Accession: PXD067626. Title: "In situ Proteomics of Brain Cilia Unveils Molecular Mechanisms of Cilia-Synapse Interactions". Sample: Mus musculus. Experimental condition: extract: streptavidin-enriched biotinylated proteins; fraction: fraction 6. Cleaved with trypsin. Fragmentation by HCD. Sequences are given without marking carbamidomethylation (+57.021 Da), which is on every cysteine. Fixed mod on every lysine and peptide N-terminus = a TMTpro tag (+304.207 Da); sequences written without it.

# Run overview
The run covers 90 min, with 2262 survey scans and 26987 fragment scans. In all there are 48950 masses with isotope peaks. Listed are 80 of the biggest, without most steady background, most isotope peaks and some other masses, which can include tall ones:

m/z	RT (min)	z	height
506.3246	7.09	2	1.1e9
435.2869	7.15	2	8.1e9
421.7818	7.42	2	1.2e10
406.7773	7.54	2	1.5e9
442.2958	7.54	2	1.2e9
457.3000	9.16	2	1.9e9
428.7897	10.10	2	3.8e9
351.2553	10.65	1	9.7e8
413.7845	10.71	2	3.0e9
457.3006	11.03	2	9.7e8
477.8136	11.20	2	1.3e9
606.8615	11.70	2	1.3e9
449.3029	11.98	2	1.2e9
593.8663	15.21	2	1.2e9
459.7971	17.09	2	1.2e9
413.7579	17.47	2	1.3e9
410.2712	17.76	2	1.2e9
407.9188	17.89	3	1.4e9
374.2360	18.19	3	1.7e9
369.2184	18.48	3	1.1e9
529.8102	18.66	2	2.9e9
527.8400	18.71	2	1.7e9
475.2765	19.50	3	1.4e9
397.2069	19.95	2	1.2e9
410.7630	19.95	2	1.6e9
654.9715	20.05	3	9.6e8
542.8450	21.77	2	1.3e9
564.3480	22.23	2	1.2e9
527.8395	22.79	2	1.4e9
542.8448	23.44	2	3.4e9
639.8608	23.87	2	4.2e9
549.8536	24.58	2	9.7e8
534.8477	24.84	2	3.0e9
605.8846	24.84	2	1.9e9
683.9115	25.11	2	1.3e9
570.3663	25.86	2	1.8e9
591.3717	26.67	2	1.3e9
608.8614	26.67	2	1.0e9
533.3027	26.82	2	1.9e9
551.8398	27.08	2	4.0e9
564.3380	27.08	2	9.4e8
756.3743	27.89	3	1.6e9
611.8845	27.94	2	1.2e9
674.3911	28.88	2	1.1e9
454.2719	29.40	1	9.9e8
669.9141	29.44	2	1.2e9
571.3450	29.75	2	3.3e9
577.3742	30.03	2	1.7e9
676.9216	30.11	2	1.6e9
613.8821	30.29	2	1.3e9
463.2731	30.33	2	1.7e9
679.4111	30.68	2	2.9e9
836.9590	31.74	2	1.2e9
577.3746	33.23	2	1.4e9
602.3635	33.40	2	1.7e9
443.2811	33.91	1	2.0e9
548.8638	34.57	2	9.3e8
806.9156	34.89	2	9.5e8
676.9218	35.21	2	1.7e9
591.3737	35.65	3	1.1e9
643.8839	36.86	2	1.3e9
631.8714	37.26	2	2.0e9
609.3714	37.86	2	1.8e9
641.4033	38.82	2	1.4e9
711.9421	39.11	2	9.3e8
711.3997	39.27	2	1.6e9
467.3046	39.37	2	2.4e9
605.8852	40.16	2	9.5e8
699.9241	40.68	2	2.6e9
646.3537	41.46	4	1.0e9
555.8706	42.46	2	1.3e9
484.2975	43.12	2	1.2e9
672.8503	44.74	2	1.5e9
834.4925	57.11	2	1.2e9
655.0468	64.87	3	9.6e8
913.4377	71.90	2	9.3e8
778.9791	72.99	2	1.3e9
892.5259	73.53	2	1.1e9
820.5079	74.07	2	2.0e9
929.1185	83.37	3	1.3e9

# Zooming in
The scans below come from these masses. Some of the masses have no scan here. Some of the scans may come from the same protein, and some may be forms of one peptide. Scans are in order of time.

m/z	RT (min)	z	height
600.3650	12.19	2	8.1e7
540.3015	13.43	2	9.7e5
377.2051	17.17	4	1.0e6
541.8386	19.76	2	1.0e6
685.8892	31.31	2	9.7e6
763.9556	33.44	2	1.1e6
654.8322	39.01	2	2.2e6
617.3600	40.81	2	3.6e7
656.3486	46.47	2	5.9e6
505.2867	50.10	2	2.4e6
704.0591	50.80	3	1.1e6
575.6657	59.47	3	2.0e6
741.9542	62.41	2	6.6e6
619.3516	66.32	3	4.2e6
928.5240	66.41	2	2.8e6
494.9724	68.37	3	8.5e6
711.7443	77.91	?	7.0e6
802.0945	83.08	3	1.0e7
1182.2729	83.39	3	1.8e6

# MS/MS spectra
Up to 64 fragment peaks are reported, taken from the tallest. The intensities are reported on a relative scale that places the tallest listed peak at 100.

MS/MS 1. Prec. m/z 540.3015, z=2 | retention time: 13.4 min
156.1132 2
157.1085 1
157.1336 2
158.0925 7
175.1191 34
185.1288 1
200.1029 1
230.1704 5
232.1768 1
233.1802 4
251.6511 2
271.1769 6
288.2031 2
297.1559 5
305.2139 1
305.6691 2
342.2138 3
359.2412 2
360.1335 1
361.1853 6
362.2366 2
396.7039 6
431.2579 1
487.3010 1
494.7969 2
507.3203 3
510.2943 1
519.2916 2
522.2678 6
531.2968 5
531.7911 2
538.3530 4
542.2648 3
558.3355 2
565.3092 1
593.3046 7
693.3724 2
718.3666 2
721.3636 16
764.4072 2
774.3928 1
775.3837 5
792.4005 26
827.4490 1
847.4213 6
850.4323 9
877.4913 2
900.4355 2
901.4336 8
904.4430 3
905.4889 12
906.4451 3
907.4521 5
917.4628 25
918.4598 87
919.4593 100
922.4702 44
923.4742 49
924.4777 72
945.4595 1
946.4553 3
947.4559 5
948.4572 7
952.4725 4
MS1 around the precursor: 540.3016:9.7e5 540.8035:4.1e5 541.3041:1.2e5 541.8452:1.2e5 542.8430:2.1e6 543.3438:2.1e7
Peak labels: 175.1191 y1; 792.4005 b5; 721.3636 b4; 905.4889 b6; 158.0925 y1-NH3; 593.3046 b3; 271.1769 y2-NH3; 522.2678 b2; 531.2968 p-H2O^2; 342.2138 y3-NH3; 877.4913 a6; 718.3666 y6; 531.7911 p-NH3^2; 288.2031 y2; 558.3355 y5; 764.4072 a5; 362.2366 b1; 359.2412 y3; 693.3724 a4; 305.2139 intact tag; 487.3010 y4; 565.3092 a3; 360.1335 int CAQ; 157.1085 y1-H2O; 774.3928 b5-H2O
Best hit: GCAQALR - secure
Protein: Adenosylhomocysteinase (Ahcy, P50247)

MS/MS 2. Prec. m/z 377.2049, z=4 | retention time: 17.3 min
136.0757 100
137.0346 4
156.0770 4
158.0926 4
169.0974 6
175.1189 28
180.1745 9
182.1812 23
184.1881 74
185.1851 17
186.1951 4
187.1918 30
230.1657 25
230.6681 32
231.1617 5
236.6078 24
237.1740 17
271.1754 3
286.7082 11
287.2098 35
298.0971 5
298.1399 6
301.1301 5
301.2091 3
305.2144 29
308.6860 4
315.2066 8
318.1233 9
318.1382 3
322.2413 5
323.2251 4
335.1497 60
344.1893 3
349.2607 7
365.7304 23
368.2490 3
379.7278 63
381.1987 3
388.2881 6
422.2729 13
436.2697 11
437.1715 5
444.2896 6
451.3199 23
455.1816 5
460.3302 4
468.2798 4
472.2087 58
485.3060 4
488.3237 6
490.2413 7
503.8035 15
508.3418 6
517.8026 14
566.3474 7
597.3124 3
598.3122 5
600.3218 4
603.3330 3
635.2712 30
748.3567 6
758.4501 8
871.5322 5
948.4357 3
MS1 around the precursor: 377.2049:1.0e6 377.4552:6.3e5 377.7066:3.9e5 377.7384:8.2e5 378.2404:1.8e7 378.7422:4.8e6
Peak labels: 136.0757 Imm-Y; 379.7278 b4^2; 335.1497 y2; 472.2087 y3; 635.2712 y4; 305.2144 intact tag; 175.1189 y1; 236.6078 y3^2; 517.8026 b6^2; 436.2697 b5^2; 318.1233 y2-NH3; 758.4501 b4; 315.2066 b3^2; 169.0974 int PA; 748.3567 y5; 298.1399 int PAE; 301.1301 int YH; 231.1617 b1^2; 871.5322 b5; 455.1816 y3-NH3; 298.0971 int HC; 158.0926 y1-NH3; 271.1754 b2-NH3^2; 948.4357 y7; 318.1382 y4^2
Best hit: RPAEIYHCR - secure
Protein: Large ribosomal subunit protein uL22m (Mrpl22, Q8BU88)

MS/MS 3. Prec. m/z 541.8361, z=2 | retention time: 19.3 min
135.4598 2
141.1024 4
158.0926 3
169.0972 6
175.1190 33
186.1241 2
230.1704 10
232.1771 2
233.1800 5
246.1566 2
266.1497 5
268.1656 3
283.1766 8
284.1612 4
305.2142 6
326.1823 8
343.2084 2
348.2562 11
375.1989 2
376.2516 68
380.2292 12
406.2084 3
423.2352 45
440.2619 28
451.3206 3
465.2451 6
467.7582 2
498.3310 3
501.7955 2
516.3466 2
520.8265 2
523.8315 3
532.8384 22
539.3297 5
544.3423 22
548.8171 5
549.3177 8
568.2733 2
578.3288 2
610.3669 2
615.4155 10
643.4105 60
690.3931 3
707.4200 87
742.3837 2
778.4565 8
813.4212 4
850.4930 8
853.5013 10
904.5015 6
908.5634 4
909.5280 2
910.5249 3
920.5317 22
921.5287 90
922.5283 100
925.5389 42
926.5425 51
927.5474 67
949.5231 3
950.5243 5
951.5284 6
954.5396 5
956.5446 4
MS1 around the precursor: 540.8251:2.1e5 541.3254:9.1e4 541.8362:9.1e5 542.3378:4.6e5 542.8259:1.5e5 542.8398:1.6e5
Peak labels: 707.4200 y7; 376.2516 b1; 643.4105 b4; 423.2352 y4-NH3; 175.1190 y1; 440.2619 y4; 544.3423 b3; 348.2562 a1; 615.4155 a4; 326.1823 y3-NH3; 169.0972 int PA; 305.2142 intact tag; 539.3297 y5; 266.1497 int PPA; 141.1024 int PA-CO; 268.1656 int PAV; 690.3931 y7-NH3; 158.0926 y1-NH3; 343.2084 y3; 246.1566 y2; 610.3669 y6; 516.3466 a3
Best hit: APAVPPAR - secure
Protein: Dynamin-1 (Dnm1, P39053)

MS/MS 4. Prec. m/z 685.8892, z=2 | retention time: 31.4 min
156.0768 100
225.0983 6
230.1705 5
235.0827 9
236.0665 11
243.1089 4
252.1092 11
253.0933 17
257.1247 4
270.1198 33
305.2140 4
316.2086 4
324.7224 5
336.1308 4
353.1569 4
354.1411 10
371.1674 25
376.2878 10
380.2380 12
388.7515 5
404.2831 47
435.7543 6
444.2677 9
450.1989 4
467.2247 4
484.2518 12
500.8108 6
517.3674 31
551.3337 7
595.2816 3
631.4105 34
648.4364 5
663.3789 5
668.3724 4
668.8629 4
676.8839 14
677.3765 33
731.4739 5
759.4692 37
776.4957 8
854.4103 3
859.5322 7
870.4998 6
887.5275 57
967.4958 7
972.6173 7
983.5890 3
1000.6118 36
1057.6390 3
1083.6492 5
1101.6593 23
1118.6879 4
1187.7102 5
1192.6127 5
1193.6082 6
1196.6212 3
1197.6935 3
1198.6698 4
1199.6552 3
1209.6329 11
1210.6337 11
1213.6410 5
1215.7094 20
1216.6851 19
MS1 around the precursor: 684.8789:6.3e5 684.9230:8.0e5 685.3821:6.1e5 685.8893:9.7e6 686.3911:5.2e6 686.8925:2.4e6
Peak labels: 156.0768 y1; 887.5275 b5; 404.2831 b1; 759.4692 b4; 1000.6118 b6; 631.4105 b3; 270.1198 y2; 677.3765 p-NH3^2; 517.3674 b2; 371.1674 y3; 1101.6593 b7; 1215.7094 b8; 253.0933 y2-NH3; 676.8839 p-H2O^2; 484.2518 y4; 252.1092 y2-H2O; 354.1411 y3-NH3; 376.2878 a1; 972.6173 a6; 859.5322 a5; 967.4958 y8; 870.4998 b5-NH3; 1083.6492 b7-H2O; 731.4739 a4; 1187.7102 a8; 305.2140 intact tag; 257.1247 int QQ; 243.1089 int NQ; 353.1569 y3-H2O; 1198.6698 b8-NH3; 467.2247 y4-NH3; 854.4103 y7; 1197.6935 b8-H2O; 983.5890 b6-NH3; 595.2816 y5-NH3
Best hit: VLNQQLTNH - secure
Protein: Dynamin-1 (Dnm1, P39053) (or a close relative)

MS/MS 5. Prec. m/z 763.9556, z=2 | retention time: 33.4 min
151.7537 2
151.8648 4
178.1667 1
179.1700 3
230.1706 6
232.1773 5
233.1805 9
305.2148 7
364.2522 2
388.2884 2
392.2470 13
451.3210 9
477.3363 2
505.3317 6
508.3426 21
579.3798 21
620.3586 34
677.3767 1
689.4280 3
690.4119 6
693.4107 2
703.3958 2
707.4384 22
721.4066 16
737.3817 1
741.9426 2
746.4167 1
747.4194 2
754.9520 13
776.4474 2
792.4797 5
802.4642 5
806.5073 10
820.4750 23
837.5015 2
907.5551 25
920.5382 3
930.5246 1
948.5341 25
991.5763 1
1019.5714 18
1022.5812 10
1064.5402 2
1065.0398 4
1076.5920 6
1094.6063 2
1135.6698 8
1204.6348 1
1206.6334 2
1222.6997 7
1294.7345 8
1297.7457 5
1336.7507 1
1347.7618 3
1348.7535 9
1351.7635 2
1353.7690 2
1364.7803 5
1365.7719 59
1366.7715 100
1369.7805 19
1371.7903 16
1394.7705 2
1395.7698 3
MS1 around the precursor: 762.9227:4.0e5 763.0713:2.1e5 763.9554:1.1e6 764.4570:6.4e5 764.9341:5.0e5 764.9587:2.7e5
Peak labels: 620.3586 b3; 948.5341 b6; 907.5551 y6; 820.4750 b5; 707.4384 y4; 579.3798 y3; 508.3426 y2; 1019.5714 b7; 721.4066 b4; 754.9520 p-H2O^2; 392.2470 b1; 1022.5812 y7; 806.5073 y5; 451.3210 y1; 1135.6698 y8; 305.2148 intact tag; 1076.5920 b8; 505.3317 b2; 690.4119 y4-NH3; 792.4797 a5; 802.4642 b5-H2O; 920.5382 a6; 689.4280 y4-H2O; 703.3958 b4-H2O; 477.3363 a2; 364.2522 a1; 693.4107 a4; 991.5763 a7; 930.5246 b6-H2O
Best hit: SLDTVQAGK - secure
Protein: HEAT repeat-containing protein 5B (Heatr5b, Q8C547)

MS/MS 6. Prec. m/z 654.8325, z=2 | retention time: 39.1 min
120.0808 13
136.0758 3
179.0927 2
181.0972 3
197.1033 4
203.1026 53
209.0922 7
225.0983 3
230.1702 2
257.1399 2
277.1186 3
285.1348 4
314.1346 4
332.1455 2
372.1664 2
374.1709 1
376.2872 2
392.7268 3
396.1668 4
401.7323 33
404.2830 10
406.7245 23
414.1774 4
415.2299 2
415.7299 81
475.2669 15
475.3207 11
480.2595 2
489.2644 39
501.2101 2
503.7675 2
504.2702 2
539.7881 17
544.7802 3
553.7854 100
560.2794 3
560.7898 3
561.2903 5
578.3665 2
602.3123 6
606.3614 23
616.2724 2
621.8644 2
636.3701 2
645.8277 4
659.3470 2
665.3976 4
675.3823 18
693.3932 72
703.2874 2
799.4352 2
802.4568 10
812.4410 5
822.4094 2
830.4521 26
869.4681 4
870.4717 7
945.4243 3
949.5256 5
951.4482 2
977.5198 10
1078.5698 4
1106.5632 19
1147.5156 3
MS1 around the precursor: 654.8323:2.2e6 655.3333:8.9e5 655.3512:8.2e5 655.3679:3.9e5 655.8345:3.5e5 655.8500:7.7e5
Peak labels: 553.7854 b7^2; 415.7299 b5^2; 693.3932 b4; 203.1026 y2; 489.2644 b6^2; 830.4521 b5; 606.3614 b3; 406.7245 b5-H2O^2; 1106.5632 b7; 675.3823 b4-H2O; 120.0808 Imm-F; 475.3207 b2; 977.5198 b6; 404.2830 b1; 802.4568 a5; 602.3123 b8^2; 949.5256 a6; 812.4410 b5-H2O; 197.1033 int SH-CO; 645.8277 p-H2O^2; 396.1668 int HFE-H2O; 414.1774 int HFE; 665.3976 a4; 314.1346 y3-H2O; 285.1348 int HF; 1078.5698 a7; 277.1186 int FE; 544.7802 b7-H2O^2; 225.0983 int SH; 578.3665 a3; 376.2872 a1; 501.2101 int SHFE; 332.1455 y3; 480.2595 b6-H2O^2; 372.1664 int SHF; 616.2724 y5; 257.1399 int HF-CO; 374.1709 int FEP
Best hit: VAMSHFEPS - secure
Protein: Aconitate hydratase, mitochondrial (Aco2, Q99KI0)

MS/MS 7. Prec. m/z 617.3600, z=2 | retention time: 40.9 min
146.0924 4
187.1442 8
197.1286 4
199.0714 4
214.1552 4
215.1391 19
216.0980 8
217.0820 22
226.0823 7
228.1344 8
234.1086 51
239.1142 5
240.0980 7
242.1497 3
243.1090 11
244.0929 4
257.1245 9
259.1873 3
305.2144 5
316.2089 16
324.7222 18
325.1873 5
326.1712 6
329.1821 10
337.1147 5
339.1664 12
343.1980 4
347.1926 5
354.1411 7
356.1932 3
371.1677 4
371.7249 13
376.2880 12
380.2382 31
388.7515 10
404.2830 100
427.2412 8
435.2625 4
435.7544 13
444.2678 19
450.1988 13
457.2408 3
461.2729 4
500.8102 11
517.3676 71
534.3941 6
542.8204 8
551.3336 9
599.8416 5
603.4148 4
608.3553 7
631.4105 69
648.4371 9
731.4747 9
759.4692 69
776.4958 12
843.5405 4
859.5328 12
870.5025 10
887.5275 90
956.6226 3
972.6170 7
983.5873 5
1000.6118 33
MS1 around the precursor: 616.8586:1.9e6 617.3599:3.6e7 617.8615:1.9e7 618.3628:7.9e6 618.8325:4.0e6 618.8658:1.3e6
Compared with scan 4, the neutral mass is about 137.06 Da lighter. The peaks in common include that scan's b1, b2, b3, b4, b5 and b6. Moved by the same mass: that scan's y3 to 234.1086 (y2 here), y4 to 347.1926 (y3 here).
Peak labels: 404.2830 b1; 887.5275 b5; 517.3676 b2; 759.4692 b4; 631.4105 b3; 234.1086 y2; 1000.6118 b6; 217.0820 y2-NH3; 215.1391 int LT; 376.2880 a1; 859.5328 a5; 243.1090 int NQ; 870.5025 b5-NH3; 329.1821 y3-H2O; 257.1245 int QQ; 731.4747 a4; 228.1344 int LN; 187.1442 int LT-CO; 216.0980 y2-H2O; 608.3553 p-H2O^2; 972.6170 a6; 305.2144 intact tag; 347.1926 y3; 325.1873 int QLT-H2O; 983.5873 b6-NH3; 197.1286 int LT-H2O; 603.4148 a3; 371.1677 int NQQ; 214.1552 int QL-CO; 343.1980 int QLT; 356.1932 int LNQ; 242.1497 int QL; 457.2408 y4-H2O
Best hit: VLNQQLTN - secure
Protein: Dynamin-1 (Dnm1, P39053) (or a close relative)

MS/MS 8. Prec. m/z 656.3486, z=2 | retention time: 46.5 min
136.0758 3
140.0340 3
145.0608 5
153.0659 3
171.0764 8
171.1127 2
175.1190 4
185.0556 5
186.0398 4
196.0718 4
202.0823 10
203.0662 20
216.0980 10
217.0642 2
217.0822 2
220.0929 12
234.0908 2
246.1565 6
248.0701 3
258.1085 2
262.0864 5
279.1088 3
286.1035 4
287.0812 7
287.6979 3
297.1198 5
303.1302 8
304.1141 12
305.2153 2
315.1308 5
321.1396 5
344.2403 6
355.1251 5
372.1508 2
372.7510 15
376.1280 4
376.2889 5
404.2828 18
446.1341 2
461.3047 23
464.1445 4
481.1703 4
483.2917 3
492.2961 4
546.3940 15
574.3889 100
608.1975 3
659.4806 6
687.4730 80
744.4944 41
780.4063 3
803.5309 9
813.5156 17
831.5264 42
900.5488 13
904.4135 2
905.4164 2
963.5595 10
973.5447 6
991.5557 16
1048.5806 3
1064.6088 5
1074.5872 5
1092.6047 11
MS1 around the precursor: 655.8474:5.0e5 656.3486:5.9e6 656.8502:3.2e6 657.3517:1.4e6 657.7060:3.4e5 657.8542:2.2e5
Peak labels: 574.3889 b3; 687.4730 b4; 831.5264 b6; 744.4944 b5; 461.3047 b2; 203.0662 y2-NH3; 404.2828 b1; 813.5156 b6-H2O; 991.5557 b7; 546.3940 a3; 220.0929 y2; 304.1141 y3-NH3; 1092.6047 b8; 202.0823 y2-H2O; 216.0980 int TN; 963.5595 a7; 803.5309 a6; 303.1302 y3-H2O; 659.4806 a4; 973.5447 b7-H2O; 262.0864 int CT; 376.2889 a1; 1074.5872 b8-H2O; 145.0608 int GS; 321.1396 y3; 1064.6088 a8; 376.1280 int CTN; 464.1445 y4-NH3; 481.1703 y4; 248.0701 int SC; 608.1975 y6-NH3; 234.0908 int CT-CO; 305.2153 intact tag; 171.1127 int GL
Best hit: VGLIGSCTNS - secure
Protein: Aconitate hydratase, mitochondrial (Aco2, Q99KI0)

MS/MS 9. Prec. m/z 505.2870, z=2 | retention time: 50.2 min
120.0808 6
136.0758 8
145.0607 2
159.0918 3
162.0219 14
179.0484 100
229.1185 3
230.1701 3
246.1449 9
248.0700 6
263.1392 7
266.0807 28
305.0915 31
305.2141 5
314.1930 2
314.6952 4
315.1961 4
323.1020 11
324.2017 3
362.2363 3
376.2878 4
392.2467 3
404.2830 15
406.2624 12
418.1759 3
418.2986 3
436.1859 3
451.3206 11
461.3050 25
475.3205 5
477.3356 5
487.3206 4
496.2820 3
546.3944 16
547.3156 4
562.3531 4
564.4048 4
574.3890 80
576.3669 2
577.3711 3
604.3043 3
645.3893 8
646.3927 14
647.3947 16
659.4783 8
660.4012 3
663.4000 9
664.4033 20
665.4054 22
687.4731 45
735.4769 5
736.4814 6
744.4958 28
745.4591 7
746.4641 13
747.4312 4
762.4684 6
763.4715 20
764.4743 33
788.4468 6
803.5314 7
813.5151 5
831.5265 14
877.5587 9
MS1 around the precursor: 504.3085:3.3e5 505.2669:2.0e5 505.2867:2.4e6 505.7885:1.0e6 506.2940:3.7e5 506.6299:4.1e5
Against scan 8, this peptide measures about 302.12 Da lighter. Shared peaks include that scan's b1, b2, b3, b4, b5 and b6. Shifted by that mass: that scan's y4 to 179.0484 (y1 here).
Peak labels: 179.0484 y1; 574.3890 b3; 687.4731 b4; 305.0915 y3-H2O; 744.4958 b5; 266.0807 y2; 461.3050 b2; 546.3944 a3; 404.2830 b1; 831.5265 b6; 323.1020 y3; 659.4783 a4; 803.5314 a6; 248.0700 y2-H2O; 813.5151 b6-H2O; 305.2141 intact tag; 376.2878 a1; 418.1759 y4-H2O; 436.1859 y4; 496.2820 p-H2O^2; 145.0607 int GS
Best hit: VGLIGSC - secure
Protein: Aconitate hydratase, mitochondrial (Aco2, Q99KI0)

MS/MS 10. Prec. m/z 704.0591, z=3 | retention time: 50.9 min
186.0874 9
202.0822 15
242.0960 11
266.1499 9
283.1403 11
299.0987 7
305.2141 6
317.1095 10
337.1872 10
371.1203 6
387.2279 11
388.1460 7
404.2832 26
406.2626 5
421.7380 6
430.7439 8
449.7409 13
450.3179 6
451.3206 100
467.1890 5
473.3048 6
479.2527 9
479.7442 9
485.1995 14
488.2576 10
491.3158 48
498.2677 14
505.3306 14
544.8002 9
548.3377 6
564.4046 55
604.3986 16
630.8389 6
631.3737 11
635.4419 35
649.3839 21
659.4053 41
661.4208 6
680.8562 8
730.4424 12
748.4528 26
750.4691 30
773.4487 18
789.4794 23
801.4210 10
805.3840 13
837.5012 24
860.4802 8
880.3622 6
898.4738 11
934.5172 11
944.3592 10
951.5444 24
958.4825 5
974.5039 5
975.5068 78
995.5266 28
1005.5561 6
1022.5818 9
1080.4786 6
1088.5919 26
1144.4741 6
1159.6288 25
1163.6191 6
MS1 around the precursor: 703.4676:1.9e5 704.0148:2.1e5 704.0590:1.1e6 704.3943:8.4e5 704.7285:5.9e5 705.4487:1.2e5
Peak labels: 451.3206 y1; 975.5068 b7; 564.4046 y2; 491.3158 b2; 659.4053 b4; 635.4419 y3; 750.4691 y4; 404.2832 b1; 1088.5919 b8; 1159.6288 b9; 951.5444 y6; 837.5012 y5; 773.4487 b5; 202.0822 int NS; 485.1995 int PANSD; 934.5172 y6-NH3; 283.1403 int PAN; 317.1095 int NSD; 801.4210 y13-H2O^2; 186.0874 int AN; 1022.5818 y7; 860.4802 b6; 388.1460 int ANSD; 299.0987 int NSD-H2O; 1005.5561 y7-NH3; 305.2141 intact tag; 473.3048 b2-H2O; 958.4825 b7-NH3
Best hit: VSPANSDLANSDALK - secure
Protein: Dynamin-1 (Dnm1, P39053)

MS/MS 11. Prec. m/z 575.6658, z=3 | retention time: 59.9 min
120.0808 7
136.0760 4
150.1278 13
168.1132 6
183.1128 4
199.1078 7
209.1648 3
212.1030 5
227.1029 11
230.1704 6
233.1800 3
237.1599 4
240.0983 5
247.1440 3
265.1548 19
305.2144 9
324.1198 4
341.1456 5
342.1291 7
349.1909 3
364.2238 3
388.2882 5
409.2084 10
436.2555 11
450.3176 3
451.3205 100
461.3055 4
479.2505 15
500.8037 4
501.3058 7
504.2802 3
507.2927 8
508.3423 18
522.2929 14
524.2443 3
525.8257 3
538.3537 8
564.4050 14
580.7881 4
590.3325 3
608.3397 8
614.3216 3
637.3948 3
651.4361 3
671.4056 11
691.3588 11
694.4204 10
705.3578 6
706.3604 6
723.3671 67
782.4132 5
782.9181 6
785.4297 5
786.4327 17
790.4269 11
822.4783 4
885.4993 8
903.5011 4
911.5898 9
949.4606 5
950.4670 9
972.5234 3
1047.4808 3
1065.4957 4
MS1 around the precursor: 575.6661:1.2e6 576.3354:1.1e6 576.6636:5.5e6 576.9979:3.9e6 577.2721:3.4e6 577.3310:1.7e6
Peak labels: 451.3205 y1; 691.3588 b3; 790.4269 b4; 694.4204 y3; 305.2144 intact tag; 885.4993 b5-H2O; 822.4783 y4; 637.3948 y2
Best hit: EQEVLQGWK - secure
Protein: Spectrin beta chain (Sptbn4, Q8VIE5)

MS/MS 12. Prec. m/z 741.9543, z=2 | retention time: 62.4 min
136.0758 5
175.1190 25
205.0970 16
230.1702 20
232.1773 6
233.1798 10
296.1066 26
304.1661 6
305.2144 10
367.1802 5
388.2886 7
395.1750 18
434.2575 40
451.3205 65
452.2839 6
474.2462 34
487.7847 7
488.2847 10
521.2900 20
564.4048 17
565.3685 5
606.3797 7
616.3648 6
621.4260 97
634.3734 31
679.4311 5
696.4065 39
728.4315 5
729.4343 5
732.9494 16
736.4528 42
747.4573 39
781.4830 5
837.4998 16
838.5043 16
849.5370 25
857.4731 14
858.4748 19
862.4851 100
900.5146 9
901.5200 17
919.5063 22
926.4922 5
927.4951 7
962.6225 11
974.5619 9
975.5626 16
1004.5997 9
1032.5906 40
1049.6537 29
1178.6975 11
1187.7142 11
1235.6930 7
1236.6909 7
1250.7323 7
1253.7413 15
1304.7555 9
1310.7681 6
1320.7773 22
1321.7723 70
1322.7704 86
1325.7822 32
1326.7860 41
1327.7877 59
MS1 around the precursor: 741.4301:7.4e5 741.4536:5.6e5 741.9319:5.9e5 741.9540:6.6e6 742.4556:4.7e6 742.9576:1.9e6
Peak labels: 862.4851 b5; 621.4260 y3; 451.3205 y1; 736.4528 y4; 1032.5906 b7; 434.2575 b1; 747.4573 b4; 634.3734 b3; 1049.6537 y7; 849.5370 y5; 919.5063 b6; 521.2900 b2; 564.4048 y2; 732.9494 p-H2O^2; 962.6225 y6; 305.2144 intact tag; 1004.5997 a7; 606.3797 a3; 616.3648 b3-H2O
Best hit: ESLIDGIK - uncertain; alternatively ESILDGLK - uncertain
The sequence fits with Ile and with Leu.
Protein: Adenosylhomocysteinase (Ahcy, P50247) (or a close relative)

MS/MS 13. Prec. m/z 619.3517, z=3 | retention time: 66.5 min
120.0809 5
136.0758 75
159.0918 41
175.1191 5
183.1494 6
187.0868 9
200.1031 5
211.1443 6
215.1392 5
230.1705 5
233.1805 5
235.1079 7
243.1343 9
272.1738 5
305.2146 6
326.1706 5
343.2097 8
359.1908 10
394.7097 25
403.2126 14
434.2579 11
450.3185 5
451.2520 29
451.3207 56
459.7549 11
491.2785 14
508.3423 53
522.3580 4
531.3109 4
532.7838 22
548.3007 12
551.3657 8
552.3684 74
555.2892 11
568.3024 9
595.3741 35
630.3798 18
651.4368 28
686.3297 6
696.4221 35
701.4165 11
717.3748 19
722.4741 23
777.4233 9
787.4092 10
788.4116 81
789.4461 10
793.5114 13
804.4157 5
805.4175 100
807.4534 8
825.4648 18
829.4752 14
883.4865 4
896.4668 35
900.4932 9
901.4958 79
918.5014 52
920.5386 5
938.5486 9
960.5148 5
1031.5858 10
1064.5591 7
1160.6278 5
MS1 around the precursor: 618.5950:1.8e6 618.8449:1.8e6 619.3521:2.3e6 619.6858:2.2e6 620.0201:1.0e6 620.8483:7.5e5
Peak labels: 805.4175 b4; 451.3207 y1; 508.3423 y2; 918.5014 b5; 159.0918 Imm-W; 595.3741 y3; 696.4221 y4; 825.4648 y5; 548.3007 b2; 1031.5858 b6; 787.4092 b4-H2O; 938.5486 y6; 900.4932 b5-H2O; 777.4233 a4; 807.4534 y5-H2O; 305.2146 intact tag; 920.5386 y6-H2O; 1160.6278 b7
Best hit: NEAWILETSGK - probable
Protein: Secernin-3 (Scrn3, Q3TMH2)

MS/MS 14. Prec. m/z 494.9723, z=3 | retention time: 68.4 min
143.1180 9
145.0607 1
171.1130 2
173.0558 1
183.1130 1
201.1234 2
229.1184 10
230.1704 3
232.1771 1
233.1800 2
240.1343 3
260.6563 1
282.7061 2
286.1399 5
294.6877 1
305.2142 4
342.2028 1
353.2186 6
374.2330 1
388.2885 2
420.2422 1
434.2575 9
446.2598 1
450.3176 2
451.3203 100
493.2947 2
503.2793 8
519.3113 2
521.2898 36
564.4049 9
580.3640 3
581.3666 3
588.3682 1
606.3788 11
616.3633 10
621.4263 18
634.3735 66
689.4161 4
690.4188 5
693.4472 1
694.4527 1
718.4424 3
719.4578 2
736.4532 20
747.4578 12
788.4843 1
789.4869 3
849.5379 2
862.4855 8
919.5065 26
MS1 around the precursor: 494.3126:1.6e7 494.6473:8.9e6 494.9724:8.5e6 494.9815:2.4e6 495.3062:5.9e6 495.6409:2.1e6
Peak labels: 451.3203 y1; 634.3735 b3; 521.2898 b2; 919.5065 b6; 736.4532 y4; 621.4263 y3; 747.4578 b4; 606.3788 a3; 229.1184 int ID; 616.3633 b3-H2O; 564.4049 y2; 143.1180 int GI-CO; 434.2575 b1; 862.4855 b5; 503.2793 b2-H2O; 286.1399 int IDG; 305.2142 intact tag; 718.4424 y4-H2O; 282.7061 y2^2; 201.1234 int SL; 493.2947 a2; 171.1130 int GI; 849.5379 y5; 173.0558 int DG; 183.1130 int SL-H2O; 145.0607 int DG-CO; 342.2028 int LID
Best hit: ESLIDGIK - uncertain; alternatively ESILDGLK - uncertain
The sequence fits with Ile and with Leu.
Protein: Adenosylhomocysteinase (Ahcy, P50247) (or a close relative)

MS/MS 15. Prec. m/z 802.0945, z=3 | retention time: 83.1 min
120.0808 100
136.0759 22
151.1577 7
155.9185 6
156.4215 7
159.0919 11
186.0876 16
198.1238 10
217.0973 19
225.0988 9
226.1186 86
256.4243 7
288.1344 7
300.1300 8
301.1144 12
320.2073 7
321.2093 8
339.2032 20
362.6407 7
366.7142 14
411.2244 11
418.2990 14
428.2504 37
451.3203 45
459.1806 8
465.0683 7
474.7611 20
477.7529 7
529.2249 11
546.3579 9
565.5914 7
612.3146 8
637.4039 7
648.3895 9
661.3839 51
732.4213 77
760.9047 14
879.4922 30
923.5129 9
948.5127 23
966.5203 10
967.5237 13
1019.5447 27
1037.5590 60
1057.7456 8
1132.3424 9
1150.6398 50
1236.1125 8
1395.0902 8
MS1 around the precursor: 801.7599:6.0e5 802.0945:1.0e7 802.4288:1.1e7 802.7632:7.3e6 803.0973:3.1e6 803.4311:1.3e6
Peak labels: 120.0808 Imm-F; 226.1186 int PQ; 732.4213 b4; 1037.5590 b7; 661.3839 b3; 1150.6398 b8; 428.2504 y4; 879.4922 b5; 1019.5447 b7-H2O; 948.5127 b6-H2O; 339.2032 int LPQ; 186.0876 int GQ; 418.2990 b1; 301.1144 int NAD; 411.2244 y4-NH3; 198.1238 int PQ-CO; 966.5203 b6; 546.3579 b2; 300.1300 int GQN
Best hit: LQDAFSAIGQNADLDLPQIA - probable
Protein: Dynamin-1 (Dnm1, P39053)

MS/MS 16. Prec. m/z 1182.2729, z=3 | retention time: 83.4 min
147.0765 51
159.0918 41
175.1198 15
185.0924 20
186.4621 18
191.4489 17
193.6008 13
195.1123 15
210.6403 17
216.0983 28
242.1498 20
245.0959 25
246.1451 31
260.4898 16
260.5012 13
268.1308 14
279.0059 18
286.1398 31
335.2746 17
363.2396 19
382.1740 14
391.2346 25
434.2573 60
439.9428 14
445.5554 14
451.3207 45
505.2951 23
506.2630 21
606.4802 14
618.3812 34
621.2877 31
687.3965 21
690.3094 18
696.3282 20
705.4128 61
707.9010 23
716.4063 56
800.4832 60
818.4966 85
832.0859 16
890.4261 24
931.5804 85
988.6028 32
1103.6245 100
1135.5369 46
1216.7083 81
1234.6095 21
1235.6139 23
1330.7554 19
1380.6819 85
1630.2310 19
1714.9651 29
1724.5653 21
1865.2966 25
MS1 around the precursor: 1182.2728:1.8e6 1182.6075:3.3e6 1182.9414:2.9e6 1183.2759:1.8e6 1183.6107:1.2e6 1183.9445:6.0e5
Peak labels: 1103.6245 b8; 818.4966 b5; 931.5804 b6; 1380.6819 y12; 1216.7083 b9; 705.4128 b4; 434.2573 b1; 800.4832 b5-H2O; 147.0765 y1; 159.0918 Imm-W; 618.3812 b3; 988.6028 b7; 621.2877 int PPPVDD; 246.1451 y2; 286.1398 int IGD; 1714.9651 b14-H2O; 216.0983 int NT; 245.0959 int PM(ox); 391.2346 int PPPV; 505.2951 b2; 506.2630 int PPPVD; 687.3965 b4-H2O; 242.1498 int LQ; 1330.7554 b10; 195.1123 int PP
Best hit: EALSIIGDINTTTVSTPM(ox)PPPVDDSWLQVQ - probable
Protein: Dynamin-1 (Dnm1, P39053)

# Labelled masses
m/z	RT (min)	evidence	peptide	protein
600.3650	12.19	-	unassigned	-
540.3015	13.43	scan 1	GCAQALR	Ahcy
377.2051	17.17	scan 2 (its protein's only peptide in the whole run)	RPAEIYHCR	Mrpl22 (rests on one peptide)
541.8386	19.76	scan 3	APAVPPAR	Dnm1
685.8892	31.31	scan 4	VLNQQLTNH	Dnm1 (or a close relative)
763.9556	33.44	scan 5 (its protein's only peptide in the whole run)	SLDTVQAGK	Heatr5b (rests on one peptide)
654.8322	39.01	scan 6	VAMSHFEPS	Aco2
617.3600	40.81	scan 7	VLNQQLTN	Dnm1 (or a close relative)
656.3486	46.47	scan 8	VGLIGSCTNS	Aco2
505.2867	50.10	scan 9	VGLIGSC	Aco2
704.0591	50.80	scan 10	VSPANSDLANSDALK	Dnm1
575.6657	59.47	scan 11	EQEVLQGWK	Sptbn4
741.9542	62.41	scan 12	ESLIDGIK (I or L uncertain)	Ahcy (or a close relative)
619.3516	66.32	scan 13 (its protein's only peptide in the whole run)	NEAWILETSGK	Scrn3 (rests on one peptide)
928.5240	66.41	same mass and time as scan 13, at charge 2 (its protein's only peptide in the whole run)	NEAWILETSGK	Scrn3 (rests on one peptide)
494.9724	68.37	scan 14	ESLIDGIK (I or L uncertain)	Ahcy (or a close relative)
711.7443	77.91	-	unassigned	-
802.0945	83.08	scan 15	LQDAFSAIGQNADLDLPQIA	Dnm1
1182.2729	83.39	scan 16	EALSIIGDINTTTVSTPM(ox)PPPVDDSWLQVQ	Dnm1

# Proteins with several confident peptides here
- Scans 1, 12 and 14: 2 peptides of Adenosylhomocysteinase (Ahcy, P50247). These scans cover residues 197-204 and 227-233 of its 432 residues. 1 of the peptides could also come from a close relative.
- Scans 3, 4, 7, 10, 15 and 16: 6 peptides of Dynamin-1 (Dnm1, P39053). These scans cover residues 16-35, 174-188, 280-288, 737-766 and 785-792 of its 867 residues. 2 of the peptides could also come from a close relative.
- Scans 6, 8 and 9: 3 peptides of Aconitate hydratase, mitochondrial (Aco2, Q99KI0). These scans cover residues 32-40 and 379-388 of its 780 residues.